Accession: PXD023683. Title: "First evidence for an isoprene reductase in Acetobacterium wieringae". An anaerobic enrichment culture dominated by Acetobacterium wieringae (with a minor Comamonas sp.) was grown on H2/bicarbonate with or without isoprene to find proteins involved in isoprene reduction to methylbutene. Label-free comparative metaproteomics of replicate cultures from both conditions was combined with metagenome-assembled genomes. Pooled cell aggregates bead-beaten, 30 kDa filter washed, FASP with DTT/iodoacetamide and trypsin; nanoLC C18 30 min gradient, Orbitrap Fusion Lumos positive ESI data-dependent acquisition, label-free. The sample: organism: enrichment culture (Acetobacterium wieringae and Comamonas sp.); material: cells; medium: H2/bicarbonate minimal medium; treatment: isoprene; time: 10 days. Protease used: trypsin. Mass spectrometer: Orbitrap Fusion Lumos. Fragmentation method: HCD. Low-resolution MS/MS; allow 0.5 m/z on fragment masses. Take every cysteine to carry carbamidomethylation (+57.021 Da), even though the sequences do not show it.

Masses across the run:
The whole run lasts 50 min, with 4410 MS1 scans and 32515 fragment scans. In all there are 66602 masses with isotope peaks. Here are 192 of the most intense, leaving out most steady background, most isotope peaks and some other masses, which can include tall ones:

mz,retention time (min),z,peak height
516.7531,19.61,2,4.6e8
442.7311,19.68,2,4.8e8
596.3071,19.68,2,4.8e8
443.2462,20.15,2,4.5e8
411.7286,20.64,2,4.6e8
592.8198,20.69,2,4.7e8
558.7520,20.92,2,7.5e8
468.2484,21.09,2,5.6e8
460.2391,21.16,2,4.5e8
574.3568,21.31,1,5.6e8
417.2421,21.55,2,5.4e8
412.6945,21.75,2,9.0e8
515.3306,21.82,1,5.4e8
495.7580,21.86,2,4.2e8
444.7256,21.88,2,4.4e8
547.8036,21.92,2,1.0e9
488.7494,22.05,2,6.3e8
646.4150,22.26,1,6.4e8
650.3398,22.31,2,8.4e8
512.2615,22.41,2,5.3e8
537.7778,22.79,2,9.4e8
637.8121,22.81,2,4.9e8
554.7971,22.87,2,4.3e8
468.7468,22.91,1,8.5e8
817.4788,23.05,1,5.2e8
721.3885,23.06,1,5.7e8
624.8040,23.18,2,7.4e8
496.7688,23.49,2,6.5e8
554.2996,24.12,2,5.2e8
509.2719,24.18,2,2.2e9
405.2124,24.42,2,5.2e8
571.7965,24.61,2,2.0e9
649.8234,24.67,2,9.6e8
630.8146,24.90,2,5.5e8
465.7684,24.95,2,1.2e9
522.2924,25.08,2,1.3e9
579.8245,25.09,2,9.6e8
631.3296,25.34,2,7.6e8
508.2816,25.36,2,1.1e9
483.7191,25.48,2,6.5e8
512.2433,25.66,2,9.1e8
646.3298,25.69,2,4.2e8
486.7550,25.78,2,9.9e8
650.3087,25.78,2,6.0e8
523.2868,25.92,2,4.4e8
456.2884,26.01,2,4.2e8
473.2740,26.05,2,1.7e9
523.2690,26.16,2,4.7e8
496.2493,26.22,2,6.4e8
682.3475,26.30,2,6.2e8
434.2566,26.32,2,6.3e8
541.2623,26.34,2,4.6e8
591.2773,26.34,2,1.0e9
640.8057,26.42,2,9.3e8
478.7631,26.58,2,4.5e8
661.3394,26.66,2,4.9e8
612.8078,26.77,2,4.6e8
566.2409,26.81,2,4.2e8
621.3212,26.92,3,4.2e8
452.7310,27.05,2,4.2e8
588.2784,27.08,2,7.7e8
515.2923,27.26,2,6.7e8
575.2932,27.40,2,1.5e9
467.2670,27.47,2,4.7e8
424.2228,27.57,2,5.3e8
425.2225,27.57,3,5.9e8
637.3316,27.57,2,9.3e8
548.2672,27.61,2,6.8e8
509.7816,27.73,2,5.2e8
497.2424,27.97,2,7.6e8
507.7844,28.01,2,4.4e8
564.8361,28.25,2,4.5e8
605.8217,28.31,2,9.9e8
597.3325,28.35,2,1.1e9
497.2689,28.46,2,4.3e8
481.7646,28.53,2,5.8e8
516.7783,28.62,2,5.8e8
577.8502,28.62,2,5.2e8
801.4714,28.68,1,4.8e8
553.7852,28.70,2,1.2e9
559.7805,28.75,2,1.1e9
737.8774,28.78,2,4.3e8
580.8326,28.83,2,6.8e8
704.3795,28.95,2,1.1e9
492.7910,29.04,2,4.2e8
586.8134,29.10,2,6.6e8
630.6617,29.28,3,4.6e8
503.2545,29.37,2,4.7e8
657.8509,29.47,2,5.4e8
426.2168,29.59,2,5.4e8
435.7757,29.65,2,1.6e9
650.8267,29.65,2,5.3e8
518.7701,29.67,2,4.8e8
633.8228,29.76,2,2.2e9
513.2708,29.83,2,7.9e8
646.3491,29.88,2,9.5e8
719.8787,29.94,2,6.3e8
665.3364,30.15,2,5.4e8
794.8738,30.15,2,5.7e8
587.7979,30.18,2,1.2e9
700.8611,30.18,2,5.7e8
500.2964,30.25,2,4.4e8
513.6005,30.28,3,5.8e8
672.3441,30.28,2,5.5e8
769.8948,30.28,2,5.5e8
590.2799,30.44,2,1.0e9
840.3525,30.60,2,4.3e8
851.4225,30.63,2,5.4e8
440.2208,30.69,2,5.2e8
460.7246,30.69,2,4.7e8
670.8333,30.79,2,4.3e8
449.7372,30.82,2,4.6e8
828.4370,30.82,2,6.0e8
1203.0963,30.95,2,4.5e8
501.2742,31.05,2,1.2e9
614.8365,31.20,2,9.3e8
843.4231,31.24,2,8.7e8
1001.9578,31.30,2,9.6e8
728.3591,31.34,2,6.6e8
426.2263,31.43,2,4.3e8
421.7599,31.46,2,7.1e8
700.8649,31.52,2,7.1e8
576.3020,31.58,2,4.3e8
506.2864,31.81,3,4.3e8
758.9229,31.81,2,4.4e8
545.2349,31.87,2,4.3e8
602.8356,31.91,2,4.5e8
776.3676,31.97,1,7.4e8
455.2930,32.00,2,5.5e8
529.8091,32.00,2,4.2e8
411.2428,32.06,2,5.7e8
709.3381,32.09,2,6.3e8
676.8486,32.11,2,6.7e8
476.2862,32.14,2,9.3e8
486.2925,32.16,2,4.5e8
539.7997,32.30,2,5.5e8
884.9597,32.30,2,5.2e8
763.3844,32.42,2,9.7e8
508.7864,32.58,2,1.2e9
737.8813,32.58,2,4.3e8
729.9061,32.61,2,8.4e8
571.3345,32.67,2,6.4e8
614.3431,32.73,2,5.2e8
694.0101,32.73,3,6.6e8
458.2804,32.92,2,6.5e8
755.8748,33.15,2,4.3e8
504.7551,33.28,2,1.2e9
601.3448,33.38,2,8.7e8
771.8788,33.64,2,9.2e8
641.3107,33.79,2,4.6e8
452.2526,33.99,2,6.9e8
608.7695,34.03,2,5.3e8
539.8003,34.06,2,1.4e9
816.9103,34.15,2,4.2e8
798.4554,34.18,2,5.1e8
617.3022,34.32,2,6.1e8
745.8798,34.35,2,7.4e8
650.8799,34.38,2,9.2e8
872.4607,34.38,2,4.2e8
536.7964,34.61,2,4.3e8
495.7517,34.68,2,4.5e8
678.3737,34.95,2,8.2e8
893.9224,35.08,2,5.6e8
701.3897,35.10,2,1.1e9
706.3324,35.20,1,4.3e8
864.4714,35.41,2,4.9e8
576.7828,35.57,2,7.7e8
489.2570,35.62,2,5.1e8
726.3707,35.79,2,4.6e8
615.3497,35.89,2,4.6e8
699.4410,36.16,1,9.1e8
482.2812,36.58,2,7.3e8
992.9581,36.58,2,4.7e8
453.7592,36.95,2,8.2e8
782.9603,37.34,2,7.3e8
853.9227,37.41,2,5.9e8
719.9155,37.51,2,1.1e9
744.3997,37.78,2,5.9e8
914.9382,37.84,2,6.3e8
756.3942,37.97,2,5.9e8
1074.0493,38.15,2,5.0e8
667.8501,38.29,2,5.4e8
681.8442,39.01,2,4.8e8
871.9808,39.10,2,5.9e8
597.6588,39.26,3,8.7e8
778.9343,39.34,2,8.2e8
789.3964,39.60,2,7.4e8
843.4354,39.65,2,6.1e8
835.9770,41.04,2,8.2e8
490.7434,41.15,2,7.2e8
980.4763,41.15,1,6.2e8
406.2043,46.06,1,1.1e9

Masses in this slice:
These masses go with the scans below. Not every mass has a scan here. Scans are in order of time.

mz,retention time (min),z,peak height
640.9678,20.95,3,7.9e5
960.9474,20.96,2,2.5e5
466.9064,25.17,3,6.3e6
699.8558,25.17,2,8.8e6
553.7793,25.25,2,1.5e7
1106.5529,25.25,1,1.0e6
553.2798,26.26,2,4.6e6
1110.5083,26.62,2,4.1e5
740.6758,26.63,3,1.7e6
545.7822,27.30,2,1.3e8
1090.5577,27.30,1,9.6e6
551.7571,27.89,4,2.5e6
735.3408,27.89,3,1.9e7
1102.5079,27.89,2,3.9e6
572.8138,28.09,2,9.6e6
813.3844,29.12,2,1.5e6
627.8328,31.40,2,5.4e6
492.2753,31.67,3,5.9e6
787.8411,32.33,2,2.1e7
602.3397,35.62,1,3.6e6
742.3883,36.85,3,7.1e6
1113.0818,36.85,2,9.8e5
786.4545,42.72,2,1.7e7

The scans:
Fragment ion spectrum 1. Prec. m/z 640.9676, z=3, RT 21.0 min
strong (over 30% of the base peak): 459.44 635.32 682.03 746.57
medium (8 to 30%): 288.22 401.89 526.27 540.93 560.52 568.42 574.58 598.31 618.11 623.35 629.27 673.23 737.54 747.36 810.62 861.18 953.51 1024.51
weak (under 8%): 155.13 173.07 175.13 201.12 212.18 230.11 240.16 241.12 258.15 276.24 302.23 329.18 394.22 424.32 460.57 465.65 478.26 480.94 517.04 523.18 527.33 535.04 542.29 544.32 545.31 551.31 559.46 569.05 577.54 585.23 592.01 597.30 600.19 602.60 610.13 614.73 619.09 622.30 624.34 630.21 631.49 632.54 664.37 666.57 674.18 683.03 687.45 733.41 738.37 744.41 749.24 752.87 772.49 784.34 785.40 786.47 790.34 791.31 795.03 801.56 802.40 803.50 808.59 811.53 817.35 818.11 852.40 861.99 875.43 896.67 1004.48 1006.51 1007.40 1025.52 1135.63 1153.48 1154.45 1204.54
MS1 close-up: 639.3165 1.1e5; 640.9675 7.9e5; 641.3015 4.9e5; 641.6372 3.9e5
Peak assignments:
  173.07 a2
  175.13 y1
  201.12 b2
  288.22 y2
  302.23 b3
  401.89 b7^2+ or y6^2+
  459.44 y7^2+
  540.93 y13^3+
  560.52 y9^2+ or b10^2+
  568.42 y14-H2O^3+
  574.58 y14^3+
  598.31 y15^3+
  618.11 y10^2+
  629.27 y5-NH3 or b11-H2O^2+
  635.32 precursor-H2O^3+
  673.23 y11-H2O^2+ or y11-NH3^2+
  682.03 y11^2+
  687.45 b6
  737.54 y12-H2O^2+
  746.57 y12^2+
  810.62 y13^2+
  861.18 y14^2+
  1004.48 b9
Suggested sequence: EATKEQDSDDRTQEIR (very strong)

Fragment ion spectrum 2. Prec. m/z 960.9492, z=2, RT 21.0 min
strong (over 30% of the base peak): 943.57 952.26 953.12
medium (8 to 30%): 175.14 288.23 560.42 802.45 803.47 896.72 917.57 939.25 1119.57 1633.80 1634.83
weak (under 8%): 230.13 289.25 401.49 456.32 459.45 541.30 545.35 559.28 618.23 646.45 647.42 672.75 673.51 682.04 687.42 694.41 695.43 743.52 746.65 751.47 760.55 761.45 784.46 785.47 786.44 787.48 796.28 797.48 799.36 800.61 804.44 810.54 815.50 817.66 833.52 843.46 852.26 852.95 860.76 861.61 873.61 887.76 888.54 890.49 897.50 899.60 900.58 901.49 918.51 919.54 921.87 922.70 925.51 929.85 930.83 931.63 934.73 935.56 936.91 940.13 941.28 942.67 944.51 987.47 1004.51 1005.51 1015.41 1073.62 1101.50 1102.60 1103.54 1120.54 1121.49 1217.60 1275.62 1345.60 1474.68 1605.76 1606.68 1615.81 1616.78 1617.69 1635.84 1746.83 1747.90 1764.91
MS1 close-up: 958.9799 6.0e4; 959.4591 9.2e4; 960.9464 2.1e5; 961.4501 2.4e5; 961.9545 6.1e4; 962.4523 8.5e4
The same neutral mass as scan 1, at another charge and at about the same time. The peaks in common include scan 1's b6, b9, y1, y2, y11^2+, y12^2+ and y13^2+.
Peak assignments:
  175.14 y1
  288.23 y2
  541.30 b5-H2O
  545.35 y4
  559.28 b5
  560.42 y9^2+ or b10^2+
  646.45 y5
  647.42 y5 isotope
  682.04 y11^2+
  687.42 b6
  746.65 y12^2+
  784.46 b7-H2O
  802.45 b7 or y6
  810.54 y13^2+
  896.72 y15^2+
  899.60 y7-H2O
  900.58 y7-NH3
  901.49 y7-NH3 isotope
  917.57 y7
  918.51 y7 isotope
  952.26 precursor-H2O^2+
  1004.51 b9
  1005.51 b9 isotope
  1101.50 b10-H2O
  1119.57 b10 or y9
  1275.62 b11
  1345.60 y11-NH3
  1474.68 y12-NH3
  1615.81 b14-H2O
  1633.80 b14
  1634.83 b14 isotope
  1746.83 b15
  1747.90 b15 isotope
Suggested sequence: EATKEQDSDDRTQEIR (very strong)

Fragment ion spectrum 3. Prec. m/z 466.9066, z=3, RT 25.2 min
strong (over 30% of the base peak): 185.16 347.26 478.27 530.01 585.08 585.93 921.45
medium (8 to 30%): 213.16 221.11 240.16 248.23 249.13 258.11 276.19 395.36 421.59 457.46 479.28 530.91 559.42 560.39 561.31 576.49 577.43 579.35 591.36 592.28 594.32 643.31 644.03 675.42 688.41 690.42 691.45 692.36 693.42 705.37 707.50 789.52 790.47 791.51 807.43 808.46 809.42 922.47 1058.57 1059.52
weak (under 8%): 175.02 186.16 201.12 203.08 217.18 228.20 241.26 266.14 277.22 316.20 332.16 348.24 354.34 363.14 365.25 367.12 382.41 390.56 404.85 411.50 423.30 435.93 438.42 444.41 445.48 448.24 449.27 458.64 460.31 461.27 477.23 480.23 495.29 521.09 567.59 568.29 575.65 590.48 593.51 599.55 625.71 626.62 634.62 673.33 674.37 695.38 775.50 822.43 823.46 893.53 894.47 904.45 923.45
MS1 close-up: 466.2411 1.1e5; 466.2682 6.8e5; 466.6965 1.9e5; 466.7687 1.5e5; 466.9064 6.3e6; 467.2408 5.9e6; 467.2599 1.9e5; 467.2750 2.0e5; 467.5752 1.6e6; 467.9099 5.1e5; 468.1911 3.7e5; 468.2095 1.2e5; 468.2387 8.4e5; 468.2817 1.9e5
Peak assignments:
  185.16 a2
  213.16 b2
  276.19 y2
  347.26 y3
  354.34 b6^2+
  395.36 y7-H2O^2+
  478.27 y4 or b4
  530.01 y9^2+
  591.36 y5
  643.31 y11^2+
  675.42 y6-NH3
  692.36 y6
  693.42 y6 isotope
  707.50 b6
  790.47 b7-H2O or y7-NH3
  807.43 y7
  808.46 b7
  809.42 b7 isotope
  921.45 y8
  922.47 y8 isotope
  1058.57 y9
  1059.52 y9 isotope
Suggested sequence: LVQHNDTLMAEK (very strong)

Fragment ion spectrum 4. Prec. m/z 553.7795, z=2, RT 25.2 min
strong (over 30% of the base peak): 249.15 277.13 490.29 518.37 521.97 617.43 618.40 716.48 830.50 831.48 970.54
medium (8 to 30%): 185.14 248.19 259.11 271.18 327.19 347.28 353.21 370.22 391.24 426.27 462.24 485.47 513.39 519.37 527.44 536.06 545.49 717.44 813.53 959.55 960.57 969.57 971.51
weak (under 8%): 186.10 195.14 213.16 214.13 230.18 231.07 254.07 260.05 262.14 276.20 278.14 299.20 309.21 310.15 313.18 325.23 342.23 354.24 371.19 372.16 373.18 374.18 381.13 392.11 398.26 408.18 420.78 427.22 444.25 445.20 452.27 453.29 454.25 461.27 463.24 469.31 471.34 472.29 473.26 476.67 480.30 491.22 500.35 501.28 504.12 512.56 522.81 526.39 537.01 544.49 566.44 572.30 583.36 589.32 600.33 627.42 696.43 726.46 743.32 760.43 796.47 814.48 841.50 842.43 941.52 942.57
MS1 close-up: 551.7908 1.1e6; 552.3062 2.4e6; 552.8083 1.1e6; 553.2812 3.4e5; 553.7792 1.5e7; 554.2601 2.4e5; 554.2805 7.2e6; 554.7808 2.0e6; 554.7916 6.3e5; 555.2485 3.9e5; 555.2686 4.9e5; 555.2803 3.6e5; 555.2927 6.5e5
Peak assignments:
  230.18 y2-H2O
  248.19 y2
  249.15 a2
  259.11 b2-H2O
  277.13 b2
  347.28 y3
  374.18 b3-NH3
  391.24 b3
  392.11 b3 isotope
  444.25 y4-NH3
  461.27 y4
  462.24 a4
  472.29 b4-H2O
  490.29 b4
  491.22 b4 isotope
  500.35 y5-H2O
  501.28 y5-NH3
  518.37 y5
  519.37 y5 isotope
  572.30 b5-NH3
  589.32 b5
  617.43 y6
  618.40 y6 isotope
  716.48 y7
  717.44 y7 isotope
  743.32 b7-NH3
  760.43 b7
  813.53 y8-NH3
  814.48 y8-NH3 isotope
  830.50 y8
  831.48 y8 isotope
  841.50 b8-H2O
  842.43 b8-NH3
  941.52 y9-H2O
  959.55 y9
Suggested sequence: M[+15.9949]ENVVGNVTK (very strong)

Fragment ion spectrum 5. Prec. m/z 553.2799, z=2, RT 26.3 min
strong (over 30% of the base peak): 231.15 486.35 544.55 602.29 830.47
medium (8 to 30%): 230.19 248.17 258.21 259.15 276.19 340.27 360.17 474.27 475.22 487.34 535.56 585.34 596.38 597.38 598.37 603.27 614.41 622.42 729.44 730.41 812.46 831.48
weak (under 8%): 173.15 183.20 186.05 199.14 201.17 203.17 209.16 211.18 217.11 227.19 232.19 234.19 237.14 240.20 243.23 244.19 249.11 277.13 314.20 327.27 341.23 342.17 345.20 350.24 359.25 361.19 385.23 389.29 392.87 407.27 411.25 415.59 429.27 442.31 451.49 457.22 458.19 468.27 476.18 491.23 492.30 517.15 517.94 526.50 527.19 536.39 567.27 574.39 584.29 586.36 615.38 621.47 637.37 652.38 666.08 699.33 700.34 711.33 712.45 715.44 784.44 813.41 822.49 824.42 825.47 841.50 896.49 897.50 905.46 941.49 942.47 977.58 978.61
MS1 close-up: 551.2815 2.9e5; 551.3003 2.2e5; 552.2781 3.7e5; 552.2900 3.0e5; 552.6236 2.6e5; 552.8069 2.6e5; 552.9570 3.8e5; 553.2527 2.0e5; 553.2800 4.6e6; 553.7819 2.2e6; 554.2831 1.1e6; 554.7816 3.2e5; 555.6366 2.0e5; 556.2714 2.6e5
Peak assignments:
  248.17 a2
  258.21 b2-H2O or y2-H2O
  276.19 b2 or y2
  359.25 b3-H2O
  360.17 b3-NH3
  361.19 b3-NH3 isotope
  389.29 y3
  474.27 b4-H2O
  486.35 y4
  487.34 y4 isotope
  492.30 b4
  544.55 precursor-H2O^2+
  596.38 y5-H2O
  597.38 y5-NH3
  598.37 y5-NH3 isotope
  602.29 b5-H2O
  614.41 y5
  615.38 y5 isotope
  699.33 b6-H2O
  729.44 y6
  730.41 y6 isotope
  812.46 b7-H2O or y7-H2O
  830.47 y7
  831.48 y7 isotope
  941.49 b8-H2O
  977.58 y8
  978.61 y8 isotope
Suggested sequence: QFTDQPIEK (very strong)

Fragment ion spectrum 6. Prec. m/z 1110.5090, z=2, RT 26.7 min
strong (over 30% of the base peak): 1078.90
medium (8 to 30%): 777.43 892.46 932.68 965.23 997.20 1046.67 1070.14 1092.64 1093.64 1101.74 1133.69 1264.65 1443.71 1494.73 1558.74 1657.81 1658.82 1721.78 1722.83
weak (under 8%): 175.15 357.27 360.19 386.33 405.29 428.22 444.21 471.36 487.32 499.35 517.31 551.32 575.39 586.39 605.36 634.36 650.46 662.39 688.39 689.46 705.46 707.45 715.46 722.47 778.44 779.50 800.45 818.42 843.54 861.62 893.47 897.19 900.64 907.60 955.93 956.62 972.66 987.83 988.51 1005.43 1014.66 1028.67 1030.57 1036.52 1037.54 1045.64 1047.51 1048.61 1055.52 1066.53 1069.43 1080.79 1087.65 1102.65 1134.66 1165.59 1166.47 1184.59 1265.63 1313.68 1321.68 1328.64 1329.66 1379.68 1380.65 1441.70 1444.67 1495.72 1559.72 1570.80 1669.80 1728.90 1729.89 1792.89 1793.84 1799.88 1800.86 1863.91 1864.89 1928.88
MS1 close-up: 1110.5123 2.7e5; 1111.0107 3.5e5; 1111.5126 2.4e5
Peak assignments:
  175.15 y1
  357.27 b3
  428.22 b4
  471.36 a5
  499.35 b5
  551.32 y5
  634.36 a6
  650.46 y6
  662.39 b6
  722.47 y12^2+
  777.43 b7
  778.44 b7 isotope
  779.50 y7
  861.62 y14^2+
  892.46 b8
  893.47 b8 isotope
  907.60 y8
  932.68 y16^2+
  997.20 y17^2+
  1036.52 y9
  1046.67 y18^2+
  1055.52 b9
  1101.74 precursor-H2O^2+
  1165.59 y10
  1184.59 b10
  1313.68 b11
  1328.64 y11
  1329.66 y11 isotope
  1441.70 b12
  1443.71 y12
  1444.67 y12 isotope
  1558.74 y13
  1559.72 y13 isotope
  1570.80 b13
  1669.80 b14
  1721.78 y14
  1722.83 y14 isotope
  1792.89 y15
  1793.84 y15 isotope
  1863.91 y16
  1864.89 y16 isotope
Suggested sequence: KVEAAYDDYEEKEVTM[+15.9949]AGR (very strong)

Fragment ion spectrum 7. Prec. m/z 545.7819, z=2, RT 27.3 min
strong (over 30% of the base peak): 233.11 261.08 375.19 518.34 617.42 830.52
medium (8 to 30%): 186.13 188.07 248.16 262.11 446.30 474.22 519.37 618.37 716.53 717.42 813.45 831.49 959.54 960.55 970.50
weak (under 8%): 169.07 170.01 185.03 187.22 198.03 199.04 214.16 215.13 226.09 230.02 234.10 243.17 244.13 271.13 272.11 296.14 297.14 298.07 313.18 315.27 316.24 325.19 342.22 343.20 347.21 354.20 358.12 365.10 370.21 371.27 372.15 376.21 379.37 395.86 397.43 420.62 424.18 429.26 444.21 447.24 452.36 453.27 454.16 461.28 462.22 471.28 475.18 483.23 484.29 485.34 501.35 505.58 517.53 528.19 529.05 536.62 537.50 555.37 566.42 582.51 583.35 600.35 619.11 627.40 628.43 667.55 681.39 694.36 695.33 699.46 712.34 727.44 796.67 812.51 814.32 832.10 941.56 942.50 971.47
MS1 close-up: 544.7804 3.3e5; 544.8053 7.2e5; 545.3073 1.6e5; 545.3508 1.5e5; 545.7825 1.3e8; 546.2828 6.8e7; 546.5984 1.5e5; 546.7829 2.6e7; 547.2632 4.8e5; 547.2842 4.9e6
Relative to scan 4, the neutral mass is about 16.00 Da lighter. Recurring here: scan 4's y2, y4, y5, y6, y7, y8 and y9. Shifted by that mass: that scan's b2 to 261.08, b3 to 375.19, b4 to 474.22.
Peak assignments:
  233.11 a2
  243.17 b2-H2O
  248.16 y2
  261.08 b2
  375.19 b3
  376.21 b3 isotope
  446.30 a4
  461.28 y4
  462.22 y4 isotope
  474.22 b4
  475.18 b4 isotope
  518.34 y5
  519.37 y5 isotope
  600.35 y6-NH3
  617.42 y6
  618.37 y6 isotope
  716.53 y7
  717.42 y7 isotope
  727.44 b7-NH3
  812.51 y8-H2O
  813.45 y8-NH3
  814.32 y8-NH3 isotope
  830.52 y8
  831.49 y8 isotope
  941.56 y9-H2O
  942.50 y9-NH3
  959.54 y9
  960.55 y9 isotope
Suggested sequence: MENVVGNVTK (very strong)

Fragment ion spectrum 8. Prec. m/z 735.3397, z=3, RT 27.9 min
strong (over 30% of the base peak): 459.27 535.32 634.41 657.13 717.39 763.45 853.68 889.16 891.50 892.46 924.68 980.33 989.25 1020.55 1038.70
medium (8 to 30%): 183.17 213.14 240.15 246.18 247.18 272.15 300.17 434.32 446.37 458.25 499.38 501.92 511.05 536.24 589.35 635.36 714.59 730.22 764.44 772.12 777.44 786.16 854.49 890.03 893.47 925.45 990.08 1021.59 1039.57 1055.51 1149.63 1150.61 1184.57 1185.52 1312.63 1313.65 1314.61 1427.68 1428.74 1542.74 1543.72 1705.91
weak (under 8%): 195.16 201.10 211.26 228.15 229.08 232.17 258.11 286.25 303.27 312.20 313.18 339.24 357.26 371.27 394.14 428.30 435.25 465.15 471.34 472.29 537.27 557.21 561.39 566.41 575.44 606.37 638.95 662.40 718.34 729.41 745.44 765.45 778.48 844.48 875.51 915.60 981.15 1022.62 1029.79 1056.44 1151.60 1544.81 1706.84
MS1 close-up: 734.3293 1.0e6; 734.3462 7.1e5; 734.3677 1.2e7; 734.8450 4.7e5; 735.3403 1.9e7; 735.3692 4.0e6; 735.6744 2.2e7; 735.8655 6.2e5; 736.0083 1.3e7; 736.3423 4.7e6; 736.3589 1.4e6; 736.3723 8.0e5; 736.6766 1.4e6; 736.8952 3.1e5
Against scan 6, the neutral mass is about 16.01 Da lighter. Recurring here: scan 6's b4, b5, b6, b7, b8, b9, b10 and b11. Shifted by that mass: scan 6's y5 to 535.32, y6 to 634.41, y7 to 763.45, y8 to 891.50, y9 to 1020.55.
Peak assignments:
  211.26 b2-NH3
  228.15 b2
  232.17 y2
  286.25 y3-NH3
  303.27 y3
  339.24 b3-H2O
  357.26 b3
  428.30 b4
  434.32 y4
  435.25 y4 isotope
  446.37 y8^2+
  471.34 a5
  499.38 b5
  501.92 y9-H2O^2+
  511.05 y9^2+
  535.32 y5
  536.24 y5 isotope
  566.41 y10-H2O^2+
  575.44 y10^2+
  634.41 y6
  635.36 y6 isotope
  657.13 y11^2+
  662.40 b6
  714.59 y12^2+
  729.41 precursor-H2O^3+
  745.44 y7-H2O
  763.45 y7
  764.44 y7 isotope
  772.12 y13^2+
  777.44 b7
  778.48 b7 isotope
  786.16 b13^2+
  844.48 y14-H2O^2+
  853.68 y14^2+
  875.51 b8-NH3
  889.16 y15^2+
  891.50 y8
  892.46 b8
  893.47 b8 isotope
  915.60 y16-H2O^2+
  924.68 y16^2+
  989.25 y17^2+
  1020.55 y9
  1021.59 y9 isotope
  1038.70 y18^2+
  1055.51 b9
  1056.44 b9 isotope
  1149.63 y10
  1150.61 y10 isotope
  1184.57 b10
  1185.52 b10 isotope
  1312.63 y11
  1313.65 b11
  1314.61 b11 isotope
  1427.68 y12
  1428.74 y12 isotope
  1542.74 y13
  1543.72 y13 isotope
  1705.91 y14
  1706.84 y14 isotope
Suggested sequence: KVEAAYDDYEEKEVTMAGR (strong)

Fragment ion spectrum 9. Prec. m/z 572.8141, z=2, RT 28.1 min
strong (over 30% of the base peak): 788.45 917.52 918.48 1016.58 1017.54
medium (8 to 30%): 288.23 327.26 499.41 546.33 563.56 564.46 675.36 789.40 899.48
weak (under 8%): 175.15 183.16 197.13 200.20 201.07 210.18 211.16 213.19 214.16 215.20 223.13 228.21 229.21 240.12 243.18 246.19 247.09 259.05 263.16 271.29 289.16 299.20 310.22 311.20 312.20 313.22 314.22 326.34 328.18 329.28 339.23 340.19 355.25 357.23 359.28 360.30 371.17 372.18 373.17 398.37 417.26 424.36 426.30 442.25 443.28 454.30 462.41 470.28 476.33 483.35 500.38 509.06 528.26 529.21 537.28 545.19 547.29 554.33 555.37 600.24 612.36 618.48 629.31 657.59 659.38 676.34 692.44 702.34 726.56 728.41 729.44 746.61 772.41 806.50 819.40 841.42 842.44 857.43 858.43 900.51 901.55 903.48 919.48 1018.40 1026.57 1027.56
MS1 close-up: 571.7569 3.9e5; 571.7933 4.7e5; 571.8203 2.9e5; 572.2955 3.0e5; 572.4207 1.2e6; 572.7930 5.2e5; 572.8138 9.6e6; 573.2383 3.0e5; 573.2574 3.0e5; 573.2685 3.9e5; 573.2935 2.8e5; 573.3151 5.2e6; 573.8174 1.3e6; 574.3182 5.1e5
Peak assignments:
  175.15 y1
  200.20 a2
  210.18 b2-H2O
  211.16 b2-NH3
  228.21 b2
  288.23 y2
  329.28 a3
  339.23 b3-H2O
  357.23 b3
  417.26 y3
  528.26 y4-H2O
  546.33 y4
  547.29 y4 isotope
  563.56 precursor-H2O^2+
  675.36 y5
  676.34 y5 isotope
  728.41 b6
  729.44 b6 isotope
  788.45 y6
  789.40 y6 isotope
  857.43 b7
  858.43 b7 isotope
  899.48 y7-H2O
  917.52 y7
  918.48 y7 isotope
  1016.58 y8
  1017.54 y8 isotope
Suggested sequence: KVELEEELR (very strong)

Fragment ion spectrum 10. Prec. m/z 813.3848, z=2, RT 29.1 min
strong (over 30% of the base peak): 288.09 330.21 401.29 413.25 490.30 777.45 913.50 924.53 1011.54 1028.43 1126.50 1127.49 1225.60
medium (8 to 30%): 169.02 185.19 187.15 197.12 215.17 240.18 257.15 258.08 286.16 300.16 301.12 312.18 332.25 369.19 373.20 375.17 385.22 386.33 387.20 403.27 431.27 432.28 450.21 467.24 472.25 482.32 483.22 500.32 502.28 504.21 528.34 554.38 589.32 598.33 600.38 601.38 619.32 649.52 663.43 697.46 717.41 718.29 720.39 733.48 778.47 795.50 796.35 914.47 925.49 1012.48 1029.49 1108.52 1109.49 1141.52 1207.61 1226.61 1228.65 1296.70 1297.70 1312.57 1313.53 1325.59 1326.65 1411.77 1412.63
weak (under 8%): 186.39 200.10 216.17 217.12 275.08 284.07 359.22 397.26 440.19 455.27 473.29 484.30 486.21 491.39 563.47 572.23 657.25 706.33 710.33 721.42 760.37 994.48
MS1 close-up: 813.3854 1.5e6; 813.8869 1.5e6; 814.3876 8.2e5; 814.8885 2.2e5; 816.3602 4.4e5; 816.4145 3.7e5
Peak assignments:
  187.15 a2
  197.12 b2-H2O
  215.17 b2
  257.15 y2-H2O
  275.08 y2
  312.18 b3-H2O
  330.21 b3
  373.20 a4
  385.22 y3-H2O
  401.29 b4
  403.27 y3
  472.25 a5 or y4-H2O
  482.32 b5-H2O
  490.30 y4
  491.39 y4 isotope
  500.32 b5
  601.38 y5-H2O
  619.32 y5
  706.33 y13^2+
  720.39 y6
  721.42 y6 isotope
  760.37 y7-NH3
  777.45 y7
  778.47 y7 isotope
  924.53 y8
  925.49 y8 isotope
  994.48 y9-NH3
  1011.54 y9
  1012.48 y9 isotope
  1108.52 y10-H2O or a11
  1126.50 y10
  1127.49 y10 isotope
  1207.61 y11-H2O
  1225.60 y11
  1226.61 y11 isotope
  1296.70 y12
  1297.70 y12 isotope
  1411.77 y13
  1412.63 y13 isotope
Suggested sequence: LTDAVDSFGTESQQK (very strong)

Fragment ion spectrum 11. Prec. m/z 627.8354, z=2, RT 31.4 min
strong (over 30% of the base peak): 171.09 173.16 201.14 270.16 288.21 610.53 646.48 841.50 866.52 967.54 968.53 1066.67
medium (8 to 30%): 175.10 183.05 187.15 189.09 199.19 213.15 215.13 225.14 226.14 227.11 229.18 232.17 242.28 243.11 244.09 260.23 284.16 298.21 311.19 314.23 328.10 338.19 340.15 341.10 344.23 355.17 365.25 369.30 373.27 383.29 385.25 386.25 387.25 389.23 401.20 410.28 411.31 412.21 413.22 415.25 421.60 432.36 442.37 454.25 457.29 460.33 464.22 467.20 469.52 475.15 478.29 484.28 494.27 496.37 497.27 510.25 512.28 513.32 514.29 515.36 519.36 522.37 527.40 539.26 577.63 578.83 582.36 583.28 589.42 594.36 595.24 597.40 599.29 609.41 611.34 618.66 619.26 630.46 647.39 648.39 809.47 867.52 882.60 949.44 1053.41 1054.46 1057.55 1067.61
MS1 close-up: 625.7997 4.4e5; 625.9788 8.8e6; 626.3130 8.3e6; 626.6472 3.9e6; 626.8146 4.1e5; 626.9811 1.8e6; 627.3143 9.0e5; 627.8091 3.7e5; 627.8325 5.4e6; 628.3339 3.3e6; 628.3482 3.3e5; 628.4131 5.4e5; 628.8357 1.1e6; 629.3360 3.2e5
Peak assignments:
  171.09 b2-H2O
  189.09 b2
  242.28 y2-H2O
  260.23 y2 or a3
  270.16 b3-H2O
  288.21 b3
  373.27 y3
  389.23 b4
  442.37 y4-H2O
  460.33 y4
  589.42 y5
  609.41 b6
  646.48 y6
  647.39 y6 isotope
  809.47 y7
  866.52 y8
  867.52 y8 isotope
  967.54 y9
  968.53 y9 isotope
  1066.67 y10
  1067.61 y10 isotope
Suggested sequence: STVTGYGESLIK (very strong)

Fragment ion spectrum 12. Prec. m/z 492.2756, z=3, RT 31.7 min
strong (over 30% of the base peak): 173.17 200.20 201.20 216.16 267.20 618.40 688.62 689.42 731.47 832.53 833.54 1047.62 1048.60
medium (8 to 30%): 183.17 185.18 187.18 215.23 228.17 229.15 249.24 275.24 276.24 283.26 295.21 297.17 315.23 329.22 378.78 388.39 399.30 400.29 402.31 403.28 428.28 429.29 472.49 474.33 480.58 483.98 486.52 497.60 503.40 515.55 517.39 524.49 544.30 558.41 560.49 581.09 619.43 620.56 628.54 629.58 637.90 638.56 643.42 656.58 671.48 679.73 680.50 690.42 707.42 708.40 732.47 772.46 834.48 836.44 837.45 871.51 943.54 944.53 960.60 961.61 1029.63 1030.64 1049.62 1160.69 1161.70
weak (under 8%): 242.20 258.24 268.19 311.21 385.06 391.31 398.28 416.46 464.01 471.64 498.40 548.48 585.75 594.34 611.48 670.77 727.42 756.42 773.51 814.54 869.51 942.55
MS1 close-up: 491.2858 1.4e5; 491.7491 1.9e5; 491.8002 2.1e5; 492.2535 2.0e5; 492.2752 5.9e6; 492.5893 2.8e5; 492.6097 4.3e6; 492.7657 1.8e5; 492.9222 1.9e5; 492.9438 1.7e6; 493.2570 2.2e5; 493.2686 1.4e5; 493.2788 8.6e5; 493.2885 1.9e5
Peak assignments:
  173.17 a2
  183.17 b2-H2O
  275.24 y2
  297.17 b3-H2O
  315.23 b3
  388.39 y3
  428.28 b4
  503.40 y4
  524.49 y9^2+
  544.30 b10^2+
  581.09 y10^2+
  618.40 y5
  619.43 y5 isotope
  637.90 y11^2+
  643.42 b6
  688.62 y12^2+
  727.42 b7-NH3
  731.47 y6
  732.47 y6 isotope
  814.54 y7-H2O
  832.53 y7
  833.54 y7 isotope
  942.55 y8-H2O
  960.60 y8
  961.61 y8 isotope
  1030.64 y9-NH3
  1047.62 y9
  1048.60 y9 isotope
  1160.69 y10
  1161.70 y10 isotope
Suggested sequence: VTNLSQTIDDLKK (very strong)

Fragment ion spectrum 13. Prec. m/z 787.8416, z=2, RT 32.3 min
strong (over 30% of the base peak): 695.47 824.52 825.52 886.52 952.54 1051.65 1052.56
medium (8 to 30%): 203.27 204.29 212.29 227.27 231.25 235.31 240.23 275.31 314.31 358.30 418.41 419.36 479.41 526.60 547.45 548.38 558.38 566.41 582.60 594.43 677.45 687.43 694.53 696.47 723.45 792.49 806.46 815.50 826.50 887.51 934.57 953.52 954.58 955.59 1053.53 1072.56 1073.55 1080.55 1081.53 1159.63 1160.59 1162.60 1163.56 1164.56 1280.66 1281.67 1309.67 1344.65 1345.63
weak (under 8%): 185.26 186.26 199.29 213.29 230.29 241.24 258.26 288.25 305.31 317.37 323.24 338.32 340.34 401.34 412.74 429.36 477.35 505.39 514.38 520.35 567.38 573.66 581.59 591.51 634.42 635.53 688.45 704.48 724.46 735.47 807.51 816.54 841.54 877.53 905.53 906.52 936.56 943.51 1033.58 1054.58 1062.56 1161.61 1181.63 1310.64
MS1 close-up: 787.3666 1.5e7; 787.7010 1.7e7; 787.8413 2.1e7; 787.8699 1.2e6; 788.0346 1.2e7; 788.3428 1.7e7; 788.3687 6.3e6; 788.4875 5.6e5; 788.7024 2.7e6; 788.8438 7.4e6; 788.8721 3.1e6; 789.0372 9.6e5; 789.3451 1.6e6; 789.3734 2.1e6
Peak assignments:
  203.27 a2
  231.25 b2
  258.26 y3-NH3
  275.31 y3
  288.25 b3
  479.41 y5
  594.43 y6
  723.45 y7
  724.46 y7 isotope
  886.52 y8
  887.51 y8 isotope
  1072.56 y9
  1073.55 y9 isotope
  1159.63 y10
  1160.59 y10 isotope
  1344.65 y12
  1345.63 y12 isotope
Suggested sequence: TEGQSWYEDGFAGK (strong)

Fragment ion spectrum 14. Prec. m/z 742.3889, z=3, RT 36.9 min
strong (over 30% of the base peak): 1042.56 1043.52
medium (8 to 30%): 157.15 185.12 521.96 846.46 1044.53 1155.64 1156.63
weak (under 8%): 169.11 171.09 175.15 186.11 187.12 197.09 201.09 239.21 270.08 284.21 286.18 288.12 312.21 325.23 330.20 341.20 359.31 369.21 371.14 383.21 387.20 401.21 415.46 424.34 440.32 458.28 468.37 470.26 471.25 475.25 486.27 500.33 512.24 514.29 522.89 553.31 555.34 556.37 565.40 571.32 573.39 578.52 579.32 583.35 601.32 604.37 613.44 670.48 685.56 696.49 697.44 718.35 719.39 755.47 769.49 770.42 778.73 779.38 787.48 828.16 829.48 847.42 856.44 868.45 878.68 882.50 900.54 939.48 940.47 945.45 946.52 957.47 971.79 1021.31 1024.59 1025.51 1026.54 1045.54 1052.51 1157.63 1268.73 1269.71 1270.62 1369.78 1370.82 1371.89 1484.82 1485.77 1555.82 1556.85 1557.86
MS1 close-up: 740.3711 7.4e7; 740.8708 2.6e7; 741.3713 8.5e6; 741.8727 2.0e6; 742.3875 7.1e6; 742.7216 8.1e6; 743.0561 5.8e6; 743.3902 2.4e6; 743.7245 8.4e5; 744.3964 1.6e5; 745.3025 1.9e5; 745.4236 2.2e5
Peak assignments:
  157.15 a2 or y1-H2O
  175.15 y1
  185.12 b2
  284.21 b3
  312.21 y2
  341.20 b4
  470.26 b5
  471.25 b5 isotope
  475.25 y3
  521.96 y8^2+
  553.31 b6-H2O
  571.32 b6
  583.35 b12-H2O^2+
  604.37 y4
  670.48 b7
  718.35 y5
  719.39 y5 isotope
  828.16 y14^2+
  846.46 y6
  847.42 y6 isotope
  856.44 b9
  878.68 y15^2+
  939.48 b10-H2O
  940.47 b10-H2O isotope
  945.45 y7
  1021.31 y18^2+
  1025.51 y8-NH3
  1026.54 y8-NH3 isotope
  1042.56 y8
  1043.52 y8 isotope
  1155.64 y9
  1156.63 y9 isotope
  1268.73 y10
  1269.71 y10 isotope
  1369.78 y11
  1370.82 y11 isotope
  1484.82 y12
  1485.77 y12 isotope
  1555.82 y13
  1556.85 y13 isotope
Suggested sequence: LAVGETVADTLLPVQNEYHR (very strong)

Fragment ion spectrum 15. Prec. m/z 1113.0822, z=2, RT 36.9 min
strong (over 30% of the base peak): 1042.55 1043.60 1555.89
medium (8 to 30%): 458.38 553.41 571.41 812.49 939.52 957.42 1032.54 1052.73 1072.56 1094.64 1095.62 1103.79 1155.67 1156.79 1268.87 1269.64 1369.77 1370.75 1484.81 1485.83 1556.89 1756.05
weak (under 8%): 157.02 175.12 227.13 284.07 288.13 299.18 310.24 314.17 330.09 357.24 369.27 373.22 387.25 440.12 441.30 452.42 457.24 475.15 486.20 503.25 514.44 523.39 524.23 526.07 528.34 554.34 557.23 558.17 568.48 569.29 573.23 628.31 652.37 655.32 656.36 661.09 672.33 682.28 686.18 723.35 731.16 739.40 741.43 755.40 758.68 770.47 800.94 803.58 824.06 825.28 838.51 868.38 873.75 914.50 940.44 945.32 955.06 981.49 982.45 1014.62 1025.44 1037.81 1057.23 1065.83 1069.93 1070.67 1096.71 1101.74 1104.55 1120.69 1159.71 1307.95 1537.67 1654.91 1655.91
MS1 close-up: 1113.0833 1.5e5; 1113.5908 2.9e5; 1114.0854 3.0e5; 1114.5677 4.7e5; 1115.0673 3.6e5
The same neutral mass as scan 14, in a different charge state and at about the same time. The peaks in common include that scan's b6, y1, y8, y9, y10, y11, y12 and y13.
Peak assignments:
  175.12 y1
  452.42 b5-H2O
  457.24 y3-H2O
  458.38 y3-NH3
  553.41 b6-H2O
  571.41 b6
  652.37 b7-H2O
  741.43 b8
  838.51 b9-H2O
  939.52 b10-H2O
  940.44 b10-H2O isotope
  957.42 b10
  1042.55 y8
  1043.60 y8 isotope
  1052.73 b11-H2O
  1070.67 b11
  1155.67 y9
  1156.79 y9 isotope
  1268.87 y10
  1369.77 y11
  1370.75 y11 isotope
  1484.81 y12
  1485.83 y12 isotope
  1555.89 y13
  1556.89 y13 isotope
  1654.91 y14
  1655.91 y14 isotope
  1756.05 y15
Suggested sequence: LAVGETVADTLLPVQNEYHR (very strong)

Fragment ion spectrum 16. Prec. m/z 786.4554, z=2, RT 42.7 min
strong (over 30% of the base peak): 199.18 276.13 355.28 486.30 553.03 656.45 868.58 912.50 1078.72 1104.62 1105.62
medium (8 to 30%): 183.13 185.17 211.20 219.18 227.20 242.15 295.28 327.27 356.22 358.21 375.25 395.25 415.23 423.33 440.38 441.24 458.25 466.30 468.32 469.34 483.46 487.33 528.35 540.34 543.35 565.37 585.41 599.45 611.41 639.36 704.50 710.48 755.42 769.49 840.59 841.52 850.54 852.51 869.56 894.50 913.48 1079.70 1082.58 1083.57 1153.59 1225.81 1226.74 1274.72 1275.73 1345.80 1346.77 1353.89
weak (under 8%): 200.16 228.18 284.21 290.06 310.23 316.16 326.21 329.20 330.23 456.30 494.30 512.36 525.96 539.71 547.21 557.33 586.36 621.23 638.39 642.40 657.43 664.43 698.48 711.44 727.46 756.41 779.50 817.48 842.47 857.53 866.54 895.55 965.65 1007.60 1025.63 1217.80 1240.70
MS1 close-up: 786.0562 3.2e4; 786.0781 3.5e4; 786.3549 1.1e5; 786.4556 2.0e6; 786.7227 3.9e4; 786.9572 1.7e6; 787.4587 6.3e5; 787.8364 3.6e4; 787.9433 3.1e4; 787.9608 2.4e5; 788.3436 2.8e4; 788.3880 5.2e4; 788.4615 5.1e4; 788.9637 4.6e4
Peak assignments:
  199.18 a2
  227.20 b2
  327.27 a4
  355.28 b4
  356.22 b4 isotope
  395.25 y3
  440.38 a5
  466.30 y4
  468.32 b5
  553.03 y10^2+
  565.37 y5 or b6
  664.43 y6
  779.50 y7
  894.50 y8
  895.55 y8 isotope
  1104.62 y10
  1105.62 y10 isotope
  1217.80 y11
  1274.72 y12
  1275.73 y12 isotope
  1345.80 y13
  1346.77 y13 isotope
Suggested sequence: LIAGLPLDDVVAFTK (very strong)

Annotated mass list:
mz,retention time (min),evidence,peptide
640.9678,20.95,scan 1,EATKEQDSDDRTQEIR
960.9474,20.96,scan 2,EATKEQDSDDRTQEIR
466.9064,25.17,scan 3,LVQHNDTLMAEK
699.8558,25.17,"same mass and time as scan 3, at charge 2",LVQHNDTLMAEK
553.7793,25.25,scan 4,M[+15.9949]ENVVGNVTK
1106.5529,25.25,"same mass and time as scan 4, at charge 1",M[+15.9949]ENVVGNVTK
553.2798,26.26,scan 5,QFTDQPIEK
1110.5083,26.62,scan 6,KVEAAYDDYEEKEVTM[+15.9949]AGR
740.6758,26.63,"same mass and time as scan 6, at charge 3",KVEAAYDDYEEKEVTM[+15.9949]AGR
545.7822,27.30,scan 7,MENVVGNVTK
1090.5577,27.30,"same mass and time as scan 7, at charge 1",MENVVGNVTK
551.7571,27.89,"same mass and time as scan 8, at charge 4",KVEAAYDDYEEKEVTMAGR
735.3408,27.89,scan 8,KVEAAYDDYEEKEVTMAGR
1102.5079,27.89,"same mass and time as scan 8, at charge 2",KVEAAYDDYEEKEVTMAGR
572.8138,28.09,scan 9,KVELEEELR
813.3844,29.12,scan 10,LTDAVDSFGTESQQK
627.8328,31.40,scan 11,STVTGYGESLIK
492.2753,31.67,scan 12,VTNLSQTIDDLKK
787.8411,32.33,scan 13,TEGQSWYEDGFAGK
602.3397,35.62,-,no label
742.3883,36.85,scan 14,LAVGETVADTLLPVQNEYHR
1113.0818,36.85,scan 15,LAVGETVADTLLPVQNEYHR
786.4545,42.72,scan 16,LIAGLPLDDVVAFTK